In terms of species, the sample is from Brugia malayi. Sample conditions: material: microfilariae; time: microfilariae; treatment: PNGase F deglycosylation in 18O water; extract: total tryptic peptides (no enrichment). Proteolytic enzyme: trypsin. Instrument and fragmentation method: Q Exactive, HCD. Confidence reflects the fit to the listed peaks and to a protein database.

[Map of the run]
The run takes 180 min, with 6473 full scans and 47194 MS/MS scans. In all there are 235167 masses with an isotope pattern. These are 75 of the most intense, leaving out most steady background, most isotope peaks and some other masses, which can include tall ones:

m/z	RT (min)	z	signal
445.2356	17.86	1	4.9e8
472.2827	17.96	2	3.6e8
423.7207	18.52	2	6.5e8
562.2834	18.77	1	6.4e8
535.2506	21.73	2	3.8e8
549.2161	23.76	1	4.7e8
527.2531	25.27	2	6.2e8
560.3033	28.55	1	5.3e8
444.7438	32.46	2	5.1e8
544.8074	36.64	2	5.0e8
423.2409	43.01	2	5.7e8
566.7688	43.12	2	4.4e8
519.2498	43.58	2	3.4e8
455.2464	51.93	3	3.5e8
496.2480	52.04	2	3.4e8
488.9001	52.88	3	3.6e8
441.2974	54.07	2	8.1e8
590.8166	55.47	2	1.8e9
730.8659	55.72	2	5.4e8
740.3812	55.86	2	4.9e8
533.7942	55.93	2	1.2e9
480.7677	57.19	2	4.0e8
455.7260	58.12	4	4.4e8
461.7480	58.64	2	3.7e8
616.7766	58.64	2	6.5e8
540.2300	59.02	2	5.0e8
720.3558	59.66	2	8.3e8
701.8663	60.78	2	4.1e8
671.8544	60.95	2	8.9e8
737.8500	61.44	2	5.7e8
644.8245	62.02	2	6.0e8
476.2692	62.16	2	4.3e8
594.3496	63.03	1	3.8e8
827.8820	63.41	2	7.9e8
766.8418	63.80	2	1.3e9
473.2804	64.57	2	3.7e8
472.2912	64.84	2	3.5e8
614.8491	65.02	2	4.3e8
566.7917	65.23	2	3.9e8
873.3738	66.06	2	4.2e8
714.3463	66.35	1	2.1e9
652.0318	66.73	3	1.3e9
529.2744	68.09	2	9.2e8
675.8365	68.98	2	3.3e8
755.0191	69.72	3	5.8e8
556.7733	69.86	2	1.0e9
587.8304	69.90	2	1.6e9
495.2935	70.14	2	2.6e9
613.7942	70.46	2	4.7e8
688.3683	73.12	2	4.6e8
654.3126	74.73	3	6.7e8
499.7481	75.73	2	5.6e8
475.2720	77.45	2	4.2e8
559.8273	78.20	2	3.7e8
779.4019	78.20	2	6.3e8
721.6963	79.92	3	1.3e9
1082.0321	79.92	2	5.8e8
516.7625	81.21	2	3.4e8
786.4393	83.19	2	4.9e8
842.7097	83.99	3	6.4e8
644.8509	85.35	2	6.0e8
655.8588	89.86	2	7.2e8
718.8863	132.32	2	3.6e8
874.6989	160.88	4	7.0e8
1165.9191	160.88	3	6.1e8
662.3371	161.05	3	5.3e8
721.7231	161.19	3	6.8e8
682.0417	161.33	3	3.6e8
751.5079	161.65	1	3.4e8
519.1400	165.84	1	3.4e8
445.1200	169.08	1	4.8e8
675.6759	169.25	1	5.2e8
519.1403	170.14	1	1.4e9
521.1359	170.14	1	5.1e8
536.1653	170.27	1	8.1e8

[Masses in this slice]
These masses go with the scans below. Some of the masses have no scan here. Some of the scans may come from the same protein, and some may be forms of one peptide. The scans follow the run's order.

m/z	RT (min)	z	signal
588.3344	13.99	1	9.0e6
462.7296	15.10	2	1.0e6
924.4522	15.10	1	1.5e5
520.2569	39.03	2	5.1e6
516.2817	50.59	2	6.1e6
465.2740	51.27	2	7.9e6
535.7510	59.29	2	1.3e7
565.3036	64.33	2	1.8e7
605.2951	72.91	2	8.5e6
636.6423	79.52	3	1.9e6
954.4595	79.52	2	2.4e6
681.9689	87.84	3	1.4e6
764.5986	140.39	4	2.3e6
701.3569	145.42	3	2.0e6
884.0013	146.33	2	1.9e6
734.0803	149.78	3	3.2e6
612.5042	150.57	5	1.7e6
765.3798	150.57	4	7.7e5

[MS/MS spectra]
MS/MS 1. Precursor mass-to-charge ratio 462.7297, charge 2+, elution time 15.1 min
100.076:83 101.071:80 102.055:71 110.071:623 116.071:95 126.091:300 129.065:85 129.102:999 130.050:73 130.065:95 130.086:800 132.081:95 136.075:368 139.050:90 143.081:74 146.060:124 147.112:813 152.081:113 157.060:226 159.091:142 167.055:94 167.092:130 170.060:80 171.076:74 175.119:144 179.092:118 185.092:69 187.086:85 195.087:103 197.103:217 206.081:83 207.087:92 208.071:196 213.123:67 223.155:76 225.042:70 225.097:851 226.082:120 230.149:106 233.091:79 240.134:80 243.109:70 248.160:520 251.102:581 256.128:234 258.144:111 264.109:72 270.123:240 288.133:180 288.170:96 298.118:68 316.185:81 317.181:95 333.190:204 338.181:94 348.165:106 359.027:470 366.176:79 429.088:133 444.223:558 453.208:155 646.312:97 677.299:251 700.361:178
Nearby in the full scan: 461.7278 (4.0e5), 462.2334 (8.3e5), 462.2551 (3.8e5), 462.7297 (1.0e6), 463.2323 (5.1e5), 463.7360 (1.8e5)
Marked peaks:
110.07 → Imm-H
129.10 → y1-H2O
130.09 → y1-NH3
147.11 → y1
197.10 → a2
207.09 → b2-H2O
225.10 → b2
230.15 → y2-H2O
248.16 → y2
338.18 → SHI internal
366.18 → HID internal
453.21 → SHID internal
677.30 → b6
700.36 → y6
Best match: SHSHIDTK (fairly high)

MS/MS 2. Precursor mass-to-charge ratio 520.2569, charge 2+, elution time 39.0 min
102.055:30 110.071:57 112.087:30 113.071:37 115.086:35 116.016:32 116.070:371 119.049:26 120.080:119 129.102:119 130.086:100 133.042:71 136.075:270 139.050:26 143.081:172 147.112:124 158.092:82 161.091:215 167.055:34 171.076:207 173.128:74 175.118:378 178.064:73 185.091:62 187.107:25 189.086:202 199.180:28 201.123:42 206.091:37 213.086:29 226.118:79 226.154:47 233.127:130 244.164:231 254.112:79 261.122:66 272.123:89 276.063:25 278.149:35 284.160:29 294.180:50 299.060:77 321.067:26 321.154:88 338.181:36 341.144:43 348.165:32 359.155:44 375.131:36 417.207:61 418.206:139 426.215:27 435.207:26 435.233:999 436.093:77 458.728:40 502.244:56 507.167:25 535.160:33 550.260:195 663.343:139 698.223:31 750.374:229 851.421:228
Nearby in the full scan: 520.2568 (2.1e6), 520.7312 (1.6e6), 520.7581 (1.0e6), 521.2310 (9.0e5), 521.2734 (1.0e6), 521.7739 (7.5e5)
Marked peaks:
112.09 → Imm-R-NH3
136.08 → Imm-Y
158.09 → y1-NH3
161.09 → a2
171.08 → b2-H2O
173.13 → SI-CO internal
175.12 → y1
185.09 → DP-CO internal
189.09 → b2
201.12 → SI internal
213.09 → DP internal
233.13 → PY-CO internal
261.12 → PY internal
272.12 → b3-H2O
321.15 → y2-NH3
338.18 → y2
359.16 → b4-H2O
417.21 → y7-H2O++
418.21 → y3-NH3
426.22 → y7++
435.23 → y3
550.26 → y4
663.34 → y5
750.37 → y6
851.42 → y7
Best match: STTSIDPYR (high)

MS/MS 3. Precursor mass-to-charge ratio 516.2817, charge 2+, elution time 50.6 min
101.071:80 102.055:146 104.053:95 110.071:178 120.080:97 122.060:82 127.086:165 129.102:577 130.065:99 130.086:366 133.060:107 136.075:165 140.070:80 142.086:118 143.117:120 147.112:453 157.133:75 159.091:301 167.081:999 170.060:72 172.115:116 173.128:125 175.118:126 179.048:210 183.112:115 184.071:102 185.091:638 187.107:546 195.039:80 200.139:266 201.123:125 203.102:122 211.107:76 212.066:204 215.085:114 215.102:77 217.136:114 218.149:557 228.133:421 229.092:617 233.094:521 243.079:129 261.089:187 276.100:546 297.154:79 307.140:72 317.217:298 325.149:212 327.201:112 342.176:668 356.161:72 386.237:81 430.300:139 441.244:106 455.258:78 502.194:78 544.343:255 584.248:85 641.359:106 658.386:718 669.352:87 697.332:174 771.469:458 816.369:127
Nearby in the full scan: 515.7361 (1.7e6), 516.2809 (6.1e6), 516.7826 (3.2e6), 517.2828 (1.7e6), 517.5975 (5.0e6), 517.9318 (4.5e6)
Marked peaks:
102.06 → a1
104.05 → Imm-M
129.10 → y1-H2O
130.09 → y1-NH3
147.11 → y1
200.14 → y2-H2O
201.12 → y2-NH3
218.15 → y2
233.09 → a2
243.08 → b2-H2O
261.09 → b2
317.22 → y3
327.20 → NLV internal
342.18 → INN internal
356.16 → b3-H2O
386.24 → y7++
430.30 → y4
441.24 → NNLV internal
455.26 → INNL internal
544.34 → y5
584.25 → b5-H2O
641.36 → y6-NH3
658.39 → y6
697.33 → b6-H2O
771.47 → y7
Best match: EMINNLVAK (high)

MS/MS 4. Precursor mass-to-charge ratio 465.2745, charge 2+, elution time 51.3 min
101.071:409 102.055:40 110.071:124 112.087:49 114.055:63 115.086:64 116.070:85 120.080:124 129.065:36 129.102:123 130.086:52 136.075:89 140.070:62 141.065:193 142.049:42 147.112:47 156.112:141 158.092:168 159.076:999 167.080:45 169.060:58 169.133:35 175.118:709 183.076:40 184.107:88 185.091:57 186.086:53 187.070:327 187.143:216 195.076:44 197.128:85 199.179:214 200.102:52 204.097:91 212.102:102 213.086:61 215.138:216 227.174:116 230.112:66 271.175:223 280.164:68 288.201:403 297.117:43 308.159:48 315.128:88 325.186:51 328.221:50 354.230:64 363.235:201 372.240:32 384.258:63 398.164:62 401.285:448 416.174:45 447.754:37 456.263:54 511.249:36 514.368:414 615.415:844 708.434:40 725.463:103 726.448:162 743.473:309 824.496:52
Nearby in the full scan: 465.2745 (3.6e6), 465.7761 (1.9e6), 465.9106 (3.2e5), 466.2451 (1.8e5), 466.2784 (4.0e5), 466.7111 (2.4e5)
Marked peaks:
101.07 → Imm-Q
112.09 → Imm-R-NH3
158.09 → y1-NH3
159.08 → a2
169.06 → b2-H2O
175.12 → y1
187.07 → b2
187.14 → TL-CO internal
197.13 → TL-H2O internal
199.18 → LI-CO internal
200.10 → AQ internal
212.10 → QT-H2O internal
215.14 → TL internal
227.17 → LI internal
230.11 → QT internal
271.18 → y2-NH3
288.20 → y2
297.12 → b3-H2O
315.13 → b3
328.22 → TLI internal
363.24 → y6-H2O++
372.24 → y6++
384.26 → y3-NH3
398.16 → b4-H2O
401.29 → y3
416.17 → b4
456.26 → precursor-H2O++
511.25 → b5-H2O
514.37 → y4
615.42 → y5
725.46 → y6-H2O
726.45 → y6-NH3
743.47 → y6
Best match: DAQTLIIR (high)

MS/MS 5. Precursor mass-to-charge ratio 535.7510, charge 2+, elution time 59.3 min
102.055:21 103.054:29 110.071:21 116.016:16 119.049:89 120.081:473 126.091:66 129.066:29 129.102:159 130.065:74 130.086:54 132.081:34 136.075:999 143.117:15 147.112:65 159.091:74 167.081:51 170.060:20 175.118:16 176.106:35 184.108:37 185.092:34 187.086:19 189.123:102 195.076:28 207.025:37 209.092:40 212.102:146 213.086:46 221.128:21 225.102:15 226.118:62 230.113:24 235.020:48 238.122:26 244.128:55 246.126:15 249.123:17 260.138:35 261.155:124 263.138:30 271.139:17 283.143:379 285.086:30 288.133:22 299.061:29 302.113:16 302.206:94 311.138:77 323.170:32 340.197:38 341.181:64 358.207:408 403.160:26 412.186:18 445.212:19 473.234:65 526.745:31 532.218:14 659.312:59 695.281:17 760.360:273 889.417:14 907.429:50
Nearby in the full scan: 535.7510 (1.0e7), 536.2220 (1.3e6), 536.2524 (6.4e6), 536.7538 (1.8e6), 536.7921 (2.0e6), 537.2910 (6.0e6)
Marked peaks:
120.08 → Imm-F
129.10 → y1-H2O
130.09 → y1-NH3
136.08 → Imm-Y
147.11 → y1
159.09 → Imm-W
184.11 → PN-CO internal
185.09 → DP-CO internal
212.10 → PN internal
213.09 → DP internal
221.13 → FT-CO internal
244.13 → y2-NH3
249.12 → FT internal
260.14 → TW-CO internal
261.16 → y2
283.14 → a2
288.13 → TW internal
302.11 → WD internal
311.14 → b2
340.20 → y3-H2O
341.18 → y3-NH3
358.21 → y3
403.16 → TWD internal
412.19 → b3
445.21 → y7-H2O++
473.23 → y4
526.75 → precursor-H2O++
659.31 → y5
695.28 → b5-H2O
760.36 → y6
889.42 → y7-H2O
907.43 → y7
Best match: YFTWDPNK (high)

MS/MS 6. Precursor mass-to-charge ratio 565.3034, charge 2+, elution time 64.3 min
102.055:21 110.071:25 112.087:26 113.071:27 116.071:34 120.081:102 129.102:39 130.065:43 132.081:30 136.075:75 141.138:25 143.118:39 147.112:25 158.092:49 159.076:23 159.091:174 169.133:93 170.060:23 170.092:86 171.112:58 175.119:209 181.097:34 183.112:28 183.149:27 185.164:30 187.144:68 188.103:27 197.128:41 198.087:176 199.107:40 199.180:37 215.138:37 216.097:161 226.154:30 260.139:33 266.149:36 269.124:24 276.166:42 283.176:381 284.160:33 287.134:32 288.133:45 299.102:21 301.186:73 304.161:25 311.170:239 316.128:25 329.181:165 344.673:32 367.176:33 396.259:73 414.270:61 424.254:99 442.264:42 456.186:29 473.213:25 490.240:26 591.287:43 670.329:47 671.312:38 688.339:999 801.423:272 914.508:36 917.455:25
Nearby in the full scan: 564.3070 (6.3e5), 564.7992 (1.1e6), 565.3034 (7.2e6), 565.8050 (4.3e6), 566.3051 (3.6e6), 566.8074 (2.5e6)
Marked peaks:
102.06 → Imm-E
112.09 → Imm-R-NH3
158.09 → y1-NH3
159.08 → GT internal
159.09 → Imm-W
171.11 → PT-CO internal
175.12 → y1
181.10 → PT-H2O internal
187.14 → TI-CO internal
188.10 → a3
197.13 → TI-H2O internal
198.09 → b3-H2O
199.11 → PT internal
215.14 → TI internal
216.10 → b3
260.14 → TW-CO internal
287.13 → y2-NH3
288.13 → TW internal
301.19 → a4
304.16 → y2
311.17 → b4-H2O
316.13 → WE internal
329.18 → b4
344.67 → y5++
414.27 → a5
424.25 → b5-H2O
442.26 → b5
473.21 → y3-NH3
490.24 → y3
591.29 → y4
670.33 → y5-H2O
671.31 → y5-NH3
688.34 → y5
801.42 → y6
914.51 → y7
Best match: GGTIIPTWER (high)

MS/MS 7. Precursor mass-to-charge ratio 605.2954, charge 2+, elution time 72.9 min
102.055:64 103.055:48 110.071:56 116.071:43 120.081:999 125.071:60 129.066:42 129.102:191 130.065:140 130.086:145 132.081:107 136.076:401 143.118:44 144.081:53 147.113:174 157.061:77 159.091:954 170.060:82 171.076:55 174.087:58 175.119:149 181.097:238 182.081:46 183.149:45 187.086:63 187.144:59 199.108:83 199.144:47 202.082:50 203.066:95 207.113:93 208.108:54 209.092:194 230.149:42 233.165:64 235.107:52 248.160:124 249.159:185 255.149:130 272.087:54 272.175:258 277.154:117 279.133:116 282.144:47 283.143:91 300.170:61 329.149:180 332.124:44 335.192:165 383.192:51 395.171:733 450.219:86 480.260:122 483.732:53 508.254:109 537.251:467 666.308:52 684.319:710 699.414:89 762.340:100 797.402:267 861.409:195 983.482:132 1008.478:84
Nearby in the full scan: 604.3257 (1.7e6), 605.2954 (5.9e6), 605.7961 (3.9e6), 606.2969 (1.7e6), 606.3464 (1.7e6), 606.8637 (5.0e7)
Marked peaks:
102.06 → a1
120.08 → Imm-F
129.10 → y1-H2O
130.09 → y1-NH3
147.11 → y1
159.09 → Imm-W
199.11 → a2
203.07 → SD internal
207.11 → FS-CO internal
209.09 → b2-H2O
230.15 → y2-H2O
235.11 → FS internal
248.16 → y2
272.18 → WL-CO internal
300.17 → WL internal
335.19 → y3
395.17 → b3-H2O
450.22 → y4
483.73 → y8-NH3++
508.25 → b4-H2O
537.25 → y5
666.31 → y6-H2O
684.32 → y6
797.40 → y7
983.48 → y8
Best match: EPWLFSDSTK (high)

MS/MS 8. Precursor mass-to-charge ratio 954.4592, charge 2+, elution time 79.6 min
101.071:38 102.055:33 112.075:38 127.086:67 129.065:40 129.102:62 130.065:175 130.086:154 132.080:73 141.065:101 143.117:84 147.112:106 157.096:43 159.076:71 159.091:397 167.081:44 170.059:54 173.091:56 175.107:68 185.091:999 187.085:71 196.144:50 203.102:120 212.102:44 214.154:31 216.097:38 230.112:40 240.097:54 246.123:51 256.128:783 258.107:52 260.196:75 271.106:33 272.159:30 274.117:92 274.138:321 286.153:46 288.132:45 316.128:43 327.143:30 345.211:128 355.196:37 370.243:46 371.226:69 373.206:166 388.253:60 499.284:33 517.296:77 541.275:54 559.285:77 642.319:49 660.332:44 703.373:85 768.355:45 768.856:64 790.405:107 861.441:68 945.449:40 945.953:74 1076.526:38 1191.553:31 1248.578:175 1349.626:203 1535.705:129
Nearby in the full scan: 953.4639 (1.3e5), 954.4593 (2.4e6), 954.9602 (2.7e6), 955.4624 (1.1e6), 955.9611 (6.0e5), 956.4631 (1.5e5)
Marked peaks:
101.07 → Imm-Q
102.06 → Imm-E
129.10 → y1-H2O
130.09 → y1-NH3
141.07 → TG-H2O internal
147.11 → y1
159.08 → TG internal
159.09 → Imm-W
173.09 → TA internal
175.11 → a2
185.09 → b2-H2O
203.10 → b2
216.10 → NT internal
230.11 → EQ-CO internal
240.10 → EQ-H2O internal
246.12 → SW-CO internal
256.13 → b3-H2O
258.11 → EQ internal
260.20 → y2
272.16 → TAV internal
274.12 → SW internal
274.14 → b3
286.15 → VW internal
288.13 → WT internal
316.13 → WE internal
345.21 → a4
355.20 → b4-H2O
370.24 → y3-H2O
371.23 → y3-NH3
373.21 → b4
388.25 → y3
499.28 → y4-H2O
517.30 → y4
541.28 → b5-H2O
559.29 → b5
642.32 → b6-H2O
660.33 → b6
703.37 → y5
768.36 → y13++
768.86 → y13++ isotope
790.41 → y6
861.44 → y7
945.45 → precursor-H2O++
945.95 → precursor-H2O++ isotope
1076.53 → y9
1191.55 → y10
1248.58 → y11
1349.63 → y12
1535.71 → y13
Best match: TTAVWTGDNTASWEQLK (high)

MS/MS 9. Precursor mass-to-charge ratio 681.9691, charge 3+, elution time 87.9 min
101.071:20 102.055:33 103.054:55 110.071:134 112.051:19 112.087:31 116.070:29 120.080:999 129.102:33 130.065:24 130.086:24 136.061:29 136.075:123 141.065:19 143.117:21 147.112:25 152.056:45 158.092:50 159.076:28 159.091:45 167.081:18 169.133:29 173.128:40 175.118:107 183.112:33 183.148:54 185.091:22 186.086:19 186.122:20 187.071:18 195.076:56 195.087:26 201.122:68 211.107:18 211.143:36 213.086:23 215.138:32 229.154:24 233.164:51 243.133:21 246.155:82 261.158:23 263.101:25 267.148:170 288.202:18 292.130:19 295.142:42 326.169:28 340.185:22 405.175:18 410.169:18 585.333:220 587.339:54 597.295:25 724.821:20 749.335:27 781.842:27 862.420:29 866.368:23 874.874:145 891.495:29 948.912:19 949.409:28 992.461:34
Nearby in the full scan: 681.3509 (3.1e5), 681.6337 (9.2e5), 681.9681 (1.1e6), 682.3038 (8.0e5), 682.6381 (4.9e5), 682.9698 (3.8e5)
Marked peaks:
102.06 → Imm-E
110.07 → Imm-H
112.09 → Imm-R-NH3
120.08 → Imm-F
136.08 → Imm-Y
158.09 → y1-NH3
159.08 → DA-CO internal
175.12 → y1
183.15 → PL-CO internal
185.09 → DP-CO internal
186.09 → AN internal
187.07 → DA internal
195.09 → GH internal
211.14 → PL internal
213.09 → DP internal
215.14 → LE-CO internal
243.13 → LE internal
246.16 → y2
263.10 → FD internal
267.15 → a2
295.14 → b2
326.17 → DPL internal
340.19 → PLE internal
410.17 → b3
585.33 → y5
724.82 → y12++
781.84 → y13++
866.37 → y15-NH3++
874.87 → y15++
992.46 → y8
Best match: FFDANFDGHEYDPLEAR picked at isotope +1 (high)

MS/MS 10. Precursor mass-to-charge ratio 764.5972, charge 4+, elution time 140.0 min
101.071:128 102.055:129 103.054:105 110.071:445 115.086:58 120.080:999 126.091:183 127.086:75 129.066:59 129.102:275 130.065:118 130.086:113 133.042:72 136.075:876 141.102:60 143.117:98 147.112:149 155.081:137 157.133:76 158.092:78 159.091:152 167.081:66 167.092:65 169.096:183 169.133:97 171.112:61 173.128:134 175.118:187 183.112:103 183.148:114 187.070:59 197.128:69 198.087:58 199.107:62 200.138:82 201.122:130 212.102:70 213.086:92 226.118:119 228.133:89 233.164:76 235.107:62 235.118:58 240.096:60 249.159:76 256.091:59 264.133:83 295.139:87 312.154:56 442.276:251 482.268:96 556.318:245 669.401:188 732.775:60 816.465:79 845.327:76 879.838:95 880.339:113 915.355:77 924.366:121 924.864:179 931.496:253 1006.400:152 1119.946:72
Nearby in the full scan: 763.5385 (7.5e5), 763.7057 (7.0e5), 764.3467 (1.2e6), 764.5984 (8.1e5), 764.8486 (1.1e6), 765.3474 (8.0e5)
Marked peaks:
101.07 → GA-CO internal
102.06 → Imm-E
110.07 → Imm-H
120.08 → Imm-F
127.09 → PG-CO internal
129.07 → GA internal
133.04 → Imm-C(cam)
136.08 → Imm-Y
141.10 → PA-CO internal
143.12 → AV-CO internal
155.08 → PG internal
158.09 → y1-NH3
159.09 → Imm-W
169.10 → PA internal
171.11 → AV internal
175.12 → y1
187.07 → GE internal
199.11 → b2-NH3
200.14 → LN-CO internal
212.10 → NP internal
226.12 → PGA internal
228.13 → LN internal
235.11 → AY internal
442.28 → y4
556.32 → y5
669.40 → y6
732.78 → b12++
816.47 → y7
845.33 → b15++
879.84 → b16-H2O++
880.34 → b16-NH3++
915.36 → b17-H2O++
931.50 → y8
1119.95 → b20++
Best match: KSDGEDYEGHC[Carbamidomethyl]WPGASAYLDFLNPAVR picked at isotope +1 (fairly high)

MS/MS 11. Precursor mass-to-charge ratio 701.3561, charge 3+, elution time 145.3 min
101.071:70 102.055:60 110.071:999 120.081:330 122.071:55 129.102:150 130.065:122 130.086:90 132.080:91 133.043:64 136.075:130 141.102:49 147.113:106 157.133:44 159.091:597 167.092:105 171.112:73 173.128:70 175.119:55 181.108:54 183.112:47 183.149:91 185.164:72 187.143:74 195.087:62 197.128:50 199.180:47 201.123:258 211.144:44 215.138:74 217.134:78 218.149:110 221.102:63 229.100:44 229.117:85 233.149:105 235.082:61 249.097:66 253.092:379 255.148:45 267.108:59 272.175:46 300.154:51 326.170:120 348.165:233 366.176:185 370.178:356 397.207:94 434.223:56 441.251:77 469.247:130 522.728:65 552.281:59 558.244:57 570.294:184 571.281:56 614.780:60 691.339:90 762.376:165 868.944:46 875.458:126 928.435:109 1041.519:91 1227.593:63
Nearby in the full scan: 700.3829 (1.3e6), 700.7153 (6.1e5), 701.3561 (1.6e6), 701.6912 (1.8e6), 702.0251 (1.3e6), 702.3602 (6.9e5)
Marked peaks:
102.06 → Imm-E
110.07 → Imm-H
129.10 → y1-H2O
130.09 → y1-NH3
147.11 → y1
159.09 → Imm-W
167.09 → y3++
183.15 → IP-CO internal
201.12 → y2-NH3
211.14 → IP internal
218.15 → y2
229.12 → DI internal
235.08 → b2-H2O
249.10 → EH-H2O internal
253.09 → b2
267.11 → EH internal
300.15 → LDA internal
326.17 → DIP internal
348.17 → b3-H2O
366.18 → b3
397.21 → PLDA internal
434.22 → y4
571.28 → y5
691.34 → b6
762.38 → b7
868.94 → y15++
875.46 → b8
928.44 → y8
1041.52 → y9
1227.59 → y10
Best match: HDIPLDAIWLDIEHTDAK (high)

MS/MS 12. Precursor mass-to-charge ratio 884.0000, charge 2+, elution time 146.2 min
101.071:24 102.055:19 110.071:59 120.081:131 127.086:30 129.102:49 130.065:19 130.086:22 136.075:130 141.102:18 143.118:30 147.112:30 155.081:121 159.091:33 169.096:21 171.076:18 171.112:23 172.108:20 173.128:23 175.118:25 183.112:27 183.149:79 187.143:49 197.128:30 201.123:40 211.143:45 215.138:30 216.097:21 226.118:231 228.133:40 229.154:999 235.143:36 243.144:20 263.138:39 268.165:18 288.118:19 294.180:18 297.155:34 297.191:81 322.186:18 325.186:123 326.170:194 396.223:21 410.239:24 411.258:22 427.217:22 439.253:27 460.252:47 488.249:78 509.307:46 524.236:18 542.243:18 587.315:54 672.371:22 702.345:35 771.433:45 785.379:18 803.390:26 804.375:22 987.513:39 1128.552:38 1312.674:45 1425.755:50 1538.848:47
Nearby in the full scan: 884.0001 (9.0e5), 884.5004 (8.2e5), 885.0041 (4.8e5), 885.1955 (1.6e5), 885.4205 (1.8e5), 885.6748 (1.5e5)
Marked peaks:
136.08 → Imm-Y
211.14 → y2-H2O
226.12 → APG internal
228.13 → GAV internal
229.15 → y2
297.16 → APGA internal
325.19 → PGAV internal
326.17 → PLD internal
410.24 → b5
427.22 → DTPL internal
439.25 → PLDI internal
488.25 → PGAVY internal
509.31 → b6
587.32 → PGAVYV internal
672.37 → b7
771.43 → b8
987.51 → b10
1312.67 → b13
1425.76 → b14
1538.85 → b15
Best match: LAPGAVYVDTPLDIIPL (high)

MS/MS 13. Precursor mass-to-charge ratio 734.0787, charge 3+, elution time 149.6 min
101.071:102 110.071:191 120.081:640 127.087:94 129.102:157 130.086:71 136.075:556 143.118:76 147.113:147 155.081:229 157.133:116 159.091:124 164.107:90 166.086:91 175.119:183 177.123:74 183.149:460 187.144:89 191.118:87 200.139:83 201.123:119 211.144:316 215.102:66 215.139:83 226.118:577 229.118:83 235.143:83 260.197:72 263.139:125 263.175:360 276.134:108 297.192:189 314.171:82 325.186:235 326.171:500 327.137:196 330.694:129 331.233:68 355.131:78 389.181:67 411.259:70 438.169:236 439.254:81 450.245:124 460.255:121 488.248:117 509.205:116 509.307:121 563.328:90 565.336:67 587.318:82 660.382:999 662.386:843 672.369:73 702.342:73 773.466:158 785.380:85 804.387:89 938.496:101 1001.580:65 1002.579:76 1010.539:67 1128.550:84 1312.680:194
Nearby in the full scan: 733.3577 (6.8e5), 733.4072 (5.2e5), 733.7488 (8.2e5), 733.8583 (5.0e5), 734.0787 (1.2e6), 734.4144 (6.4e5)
Marked peaks:
101.07 → Imm-Q
120.08 → Imm-F
136.08 → Imm-Y
157.13 → a2
175.12 → y1
226.12 → APG internal
325.19 → PGAV internal
326.17 → PLD internal
330.69 → y5++
439.25 → PLDI internal
450.25 → y3
488.25 → PGAVY internal
509.31 → b6
563.33 → y4
587.32 → PGAVYV internal
660.38 → y5
672.37 → b7
773.47 → y6
1001.58 → y8
1002.58 → y8 isotope
1312.68 → b13
Best match: LAPGAVYVDTPLDIIPLFQR picked at isotope +2 (fairly high)

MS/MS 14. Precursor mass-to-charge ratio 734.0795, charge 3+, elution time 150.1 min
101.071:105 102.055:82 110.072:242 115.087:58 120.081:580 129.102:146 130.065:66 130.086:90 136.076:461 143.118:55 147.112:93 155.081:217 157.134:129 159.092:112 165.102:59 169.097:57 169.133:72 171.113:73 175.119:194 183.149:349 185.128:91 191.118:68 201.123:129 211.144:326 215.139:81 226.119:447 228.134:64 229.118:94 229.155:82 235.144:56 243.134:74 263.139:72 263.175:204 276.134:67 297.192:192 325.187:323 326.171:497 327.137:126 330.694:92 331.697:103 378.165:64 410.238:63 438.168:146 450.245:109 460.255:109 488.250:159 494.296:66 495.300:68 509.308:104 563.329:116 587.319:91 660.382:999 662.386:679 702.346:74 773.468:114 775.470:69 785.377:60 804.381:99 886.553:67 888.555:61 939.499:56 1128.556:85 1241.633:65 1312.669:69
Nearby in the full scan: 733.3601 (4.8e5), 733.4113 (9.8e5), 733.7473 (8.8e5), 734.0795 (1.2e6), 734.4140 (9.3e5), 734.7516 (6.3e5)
Marked peaks:
101.07 → Imm-Q
120.08 → Imm-F
136.08 → Imm-Y
157.13 → a2
175.12 → y1
185.13 → b2
226.12 → APG internal
228.13 → GAV internal
325.19 → PGAV internal
326.17 → PLD internal
330.69 → y5++
378.17 → YVD internal
410.24 → b5
450.25 → y3
488.25 → PGAVY internal
509.31 → b6
563.33 → y4
587.32 → PGAVYV internal
660.38 → y5
773.47 → y6
886.55 → y7
1312.67 → b13
Best match: LAPGAVYVDTPLDIIPLFQR picked at isotope +2 (fairly high)

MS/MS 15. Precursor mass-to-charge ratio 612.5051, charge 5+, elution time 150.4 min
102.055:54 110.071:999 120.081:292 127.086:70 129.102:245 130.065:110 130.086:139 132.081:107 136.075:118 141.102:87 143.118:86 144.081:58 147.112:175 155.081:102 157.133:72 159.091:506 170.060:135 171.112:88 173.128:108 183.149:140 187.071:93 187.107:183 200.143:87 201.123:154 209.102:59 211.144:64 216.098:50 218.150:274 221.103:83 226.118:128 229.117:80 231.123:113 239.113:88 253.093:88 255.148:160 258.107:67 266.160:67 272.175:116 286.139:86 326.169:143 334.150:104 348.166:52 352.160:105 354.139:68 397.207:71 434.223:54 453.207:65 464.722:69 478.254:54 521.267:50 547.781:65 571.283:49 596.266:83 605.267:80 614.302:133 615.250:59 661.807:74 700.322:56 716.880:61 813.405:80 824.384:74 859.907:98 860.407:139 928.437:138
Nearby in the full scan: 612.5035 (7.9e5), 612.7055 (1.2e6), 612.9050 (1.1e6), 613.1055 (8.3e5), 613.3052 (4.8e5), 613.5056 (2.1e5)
Relative to scan 11, the neutral mass is about 956.44 Da heavier. The peaks in common include that scan's y1, y2, y4, y5 and y8.
Marked peaks:
102.06 → Imm-E
110.07 → Imm-H
120.08 → Imm-F
129.10 → y1-H2O
130.09 → y1-NH3
147.11 → y1
159.09 → Imm-W
183.15 → IP-CO internal
187.07 → DA internal
187.11 → a2
201.12 → y2-NH3
209.10 → y4-NH3++
211.14 → IP internal
216.10 → TN internal
218.15 → y2
221.10 → HT-H2O internal
229.12 → DI internal
239.11 → HT internal
253.09 → HD internal
266.16 → KH internal
326.17 → DIP internal
334.15 → b3-H2O
352.16 → b3
354.14 → HTD internal
397.21 → PLDA internal
434.22 → y4
453.21 → b4
464.72 → y8++
521.27 → y9++
571.28 → y5
596.27 → b10-H2O++
605.27 → b10++
614.30 → y10++
661.81 → b11++
700.32 → y6
813.41 → y7
824.38 → b14++
859.91 → b15++
860.41 → b15++ isotope
928.44 → y8
Best match: DVHTNFDKHDIPLDAIWLDIEHTDAK (high)

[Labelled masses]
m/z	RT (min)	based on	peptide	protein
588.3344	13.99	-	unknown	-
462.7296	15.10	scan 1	SHSHIDTK	bma-aagr-4
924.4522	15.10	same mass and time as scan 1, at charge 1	SHSHIDTK	bma-aagr-4
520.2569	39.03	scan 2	STTSIDPYR	bma-aagr-4
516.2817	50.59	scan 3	EMINNLVAK	bma-aagr-4
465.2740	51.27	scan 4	DAQTLIIR	bma-aagr-4
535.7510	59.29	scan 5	YFTWDPNK	bma-aagr-4
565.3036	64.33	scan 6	GGTIIPTWER	bma-aagr-4
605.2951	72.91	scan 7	EPWLFSDSTK	bma-aagr-4
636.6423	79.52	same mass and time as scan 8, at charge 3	TTAVWTGDNTASWEQLK	bma-aagr-4
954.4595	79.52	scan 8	TTAVWTGDNTASWEQLK	bma-aagr-4
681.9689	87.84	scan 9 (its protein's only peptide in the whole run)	FFDANFDGHEYDPLEAR picked at isotope +1	Microtubule-associated protein RP/EB family member 1 (A0A4E9FPH6) (rests on one peptide)
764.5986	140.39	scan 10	KSDGEDYEGHC[Carbamidomethyl]WPGASAYLDFLNPAVR picked at isotope +1	bma-aagr-4
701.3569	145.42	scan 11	HDIPLDAIWLDIEHTDAK	bma-aagr-4
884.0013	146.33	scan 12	LAPGAVYVDTPLDIIPL	bma-aagr-4
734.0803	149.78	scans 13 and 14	LAPGAVYVDTPLDIIPLFQR picked at isotope +2	bma-aagr-4
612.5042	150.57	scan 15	DVHTNFDKHDIPLDAIWLDIEHTDAK	bma-aagr-4
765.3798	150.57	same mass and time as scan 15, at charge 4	DVHTNFDKHDIPLDAIWLDIEHTDAK	bma-aagr-4

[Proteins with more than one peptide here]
- Scans 1, 2, 3, 4, 5, 6, 7, 8, 10, 11, 12, 13, 14 and 15: 13 peptides of BMA-AAGR-4 (bma-aagr-4, A0A0H5S6I5). These scans cover residues 268-276, 409-434, 436-443, 449-457, 490-516, 609-625, 673-680, 683-692, 785-814 and 927-934 of its 968 residues.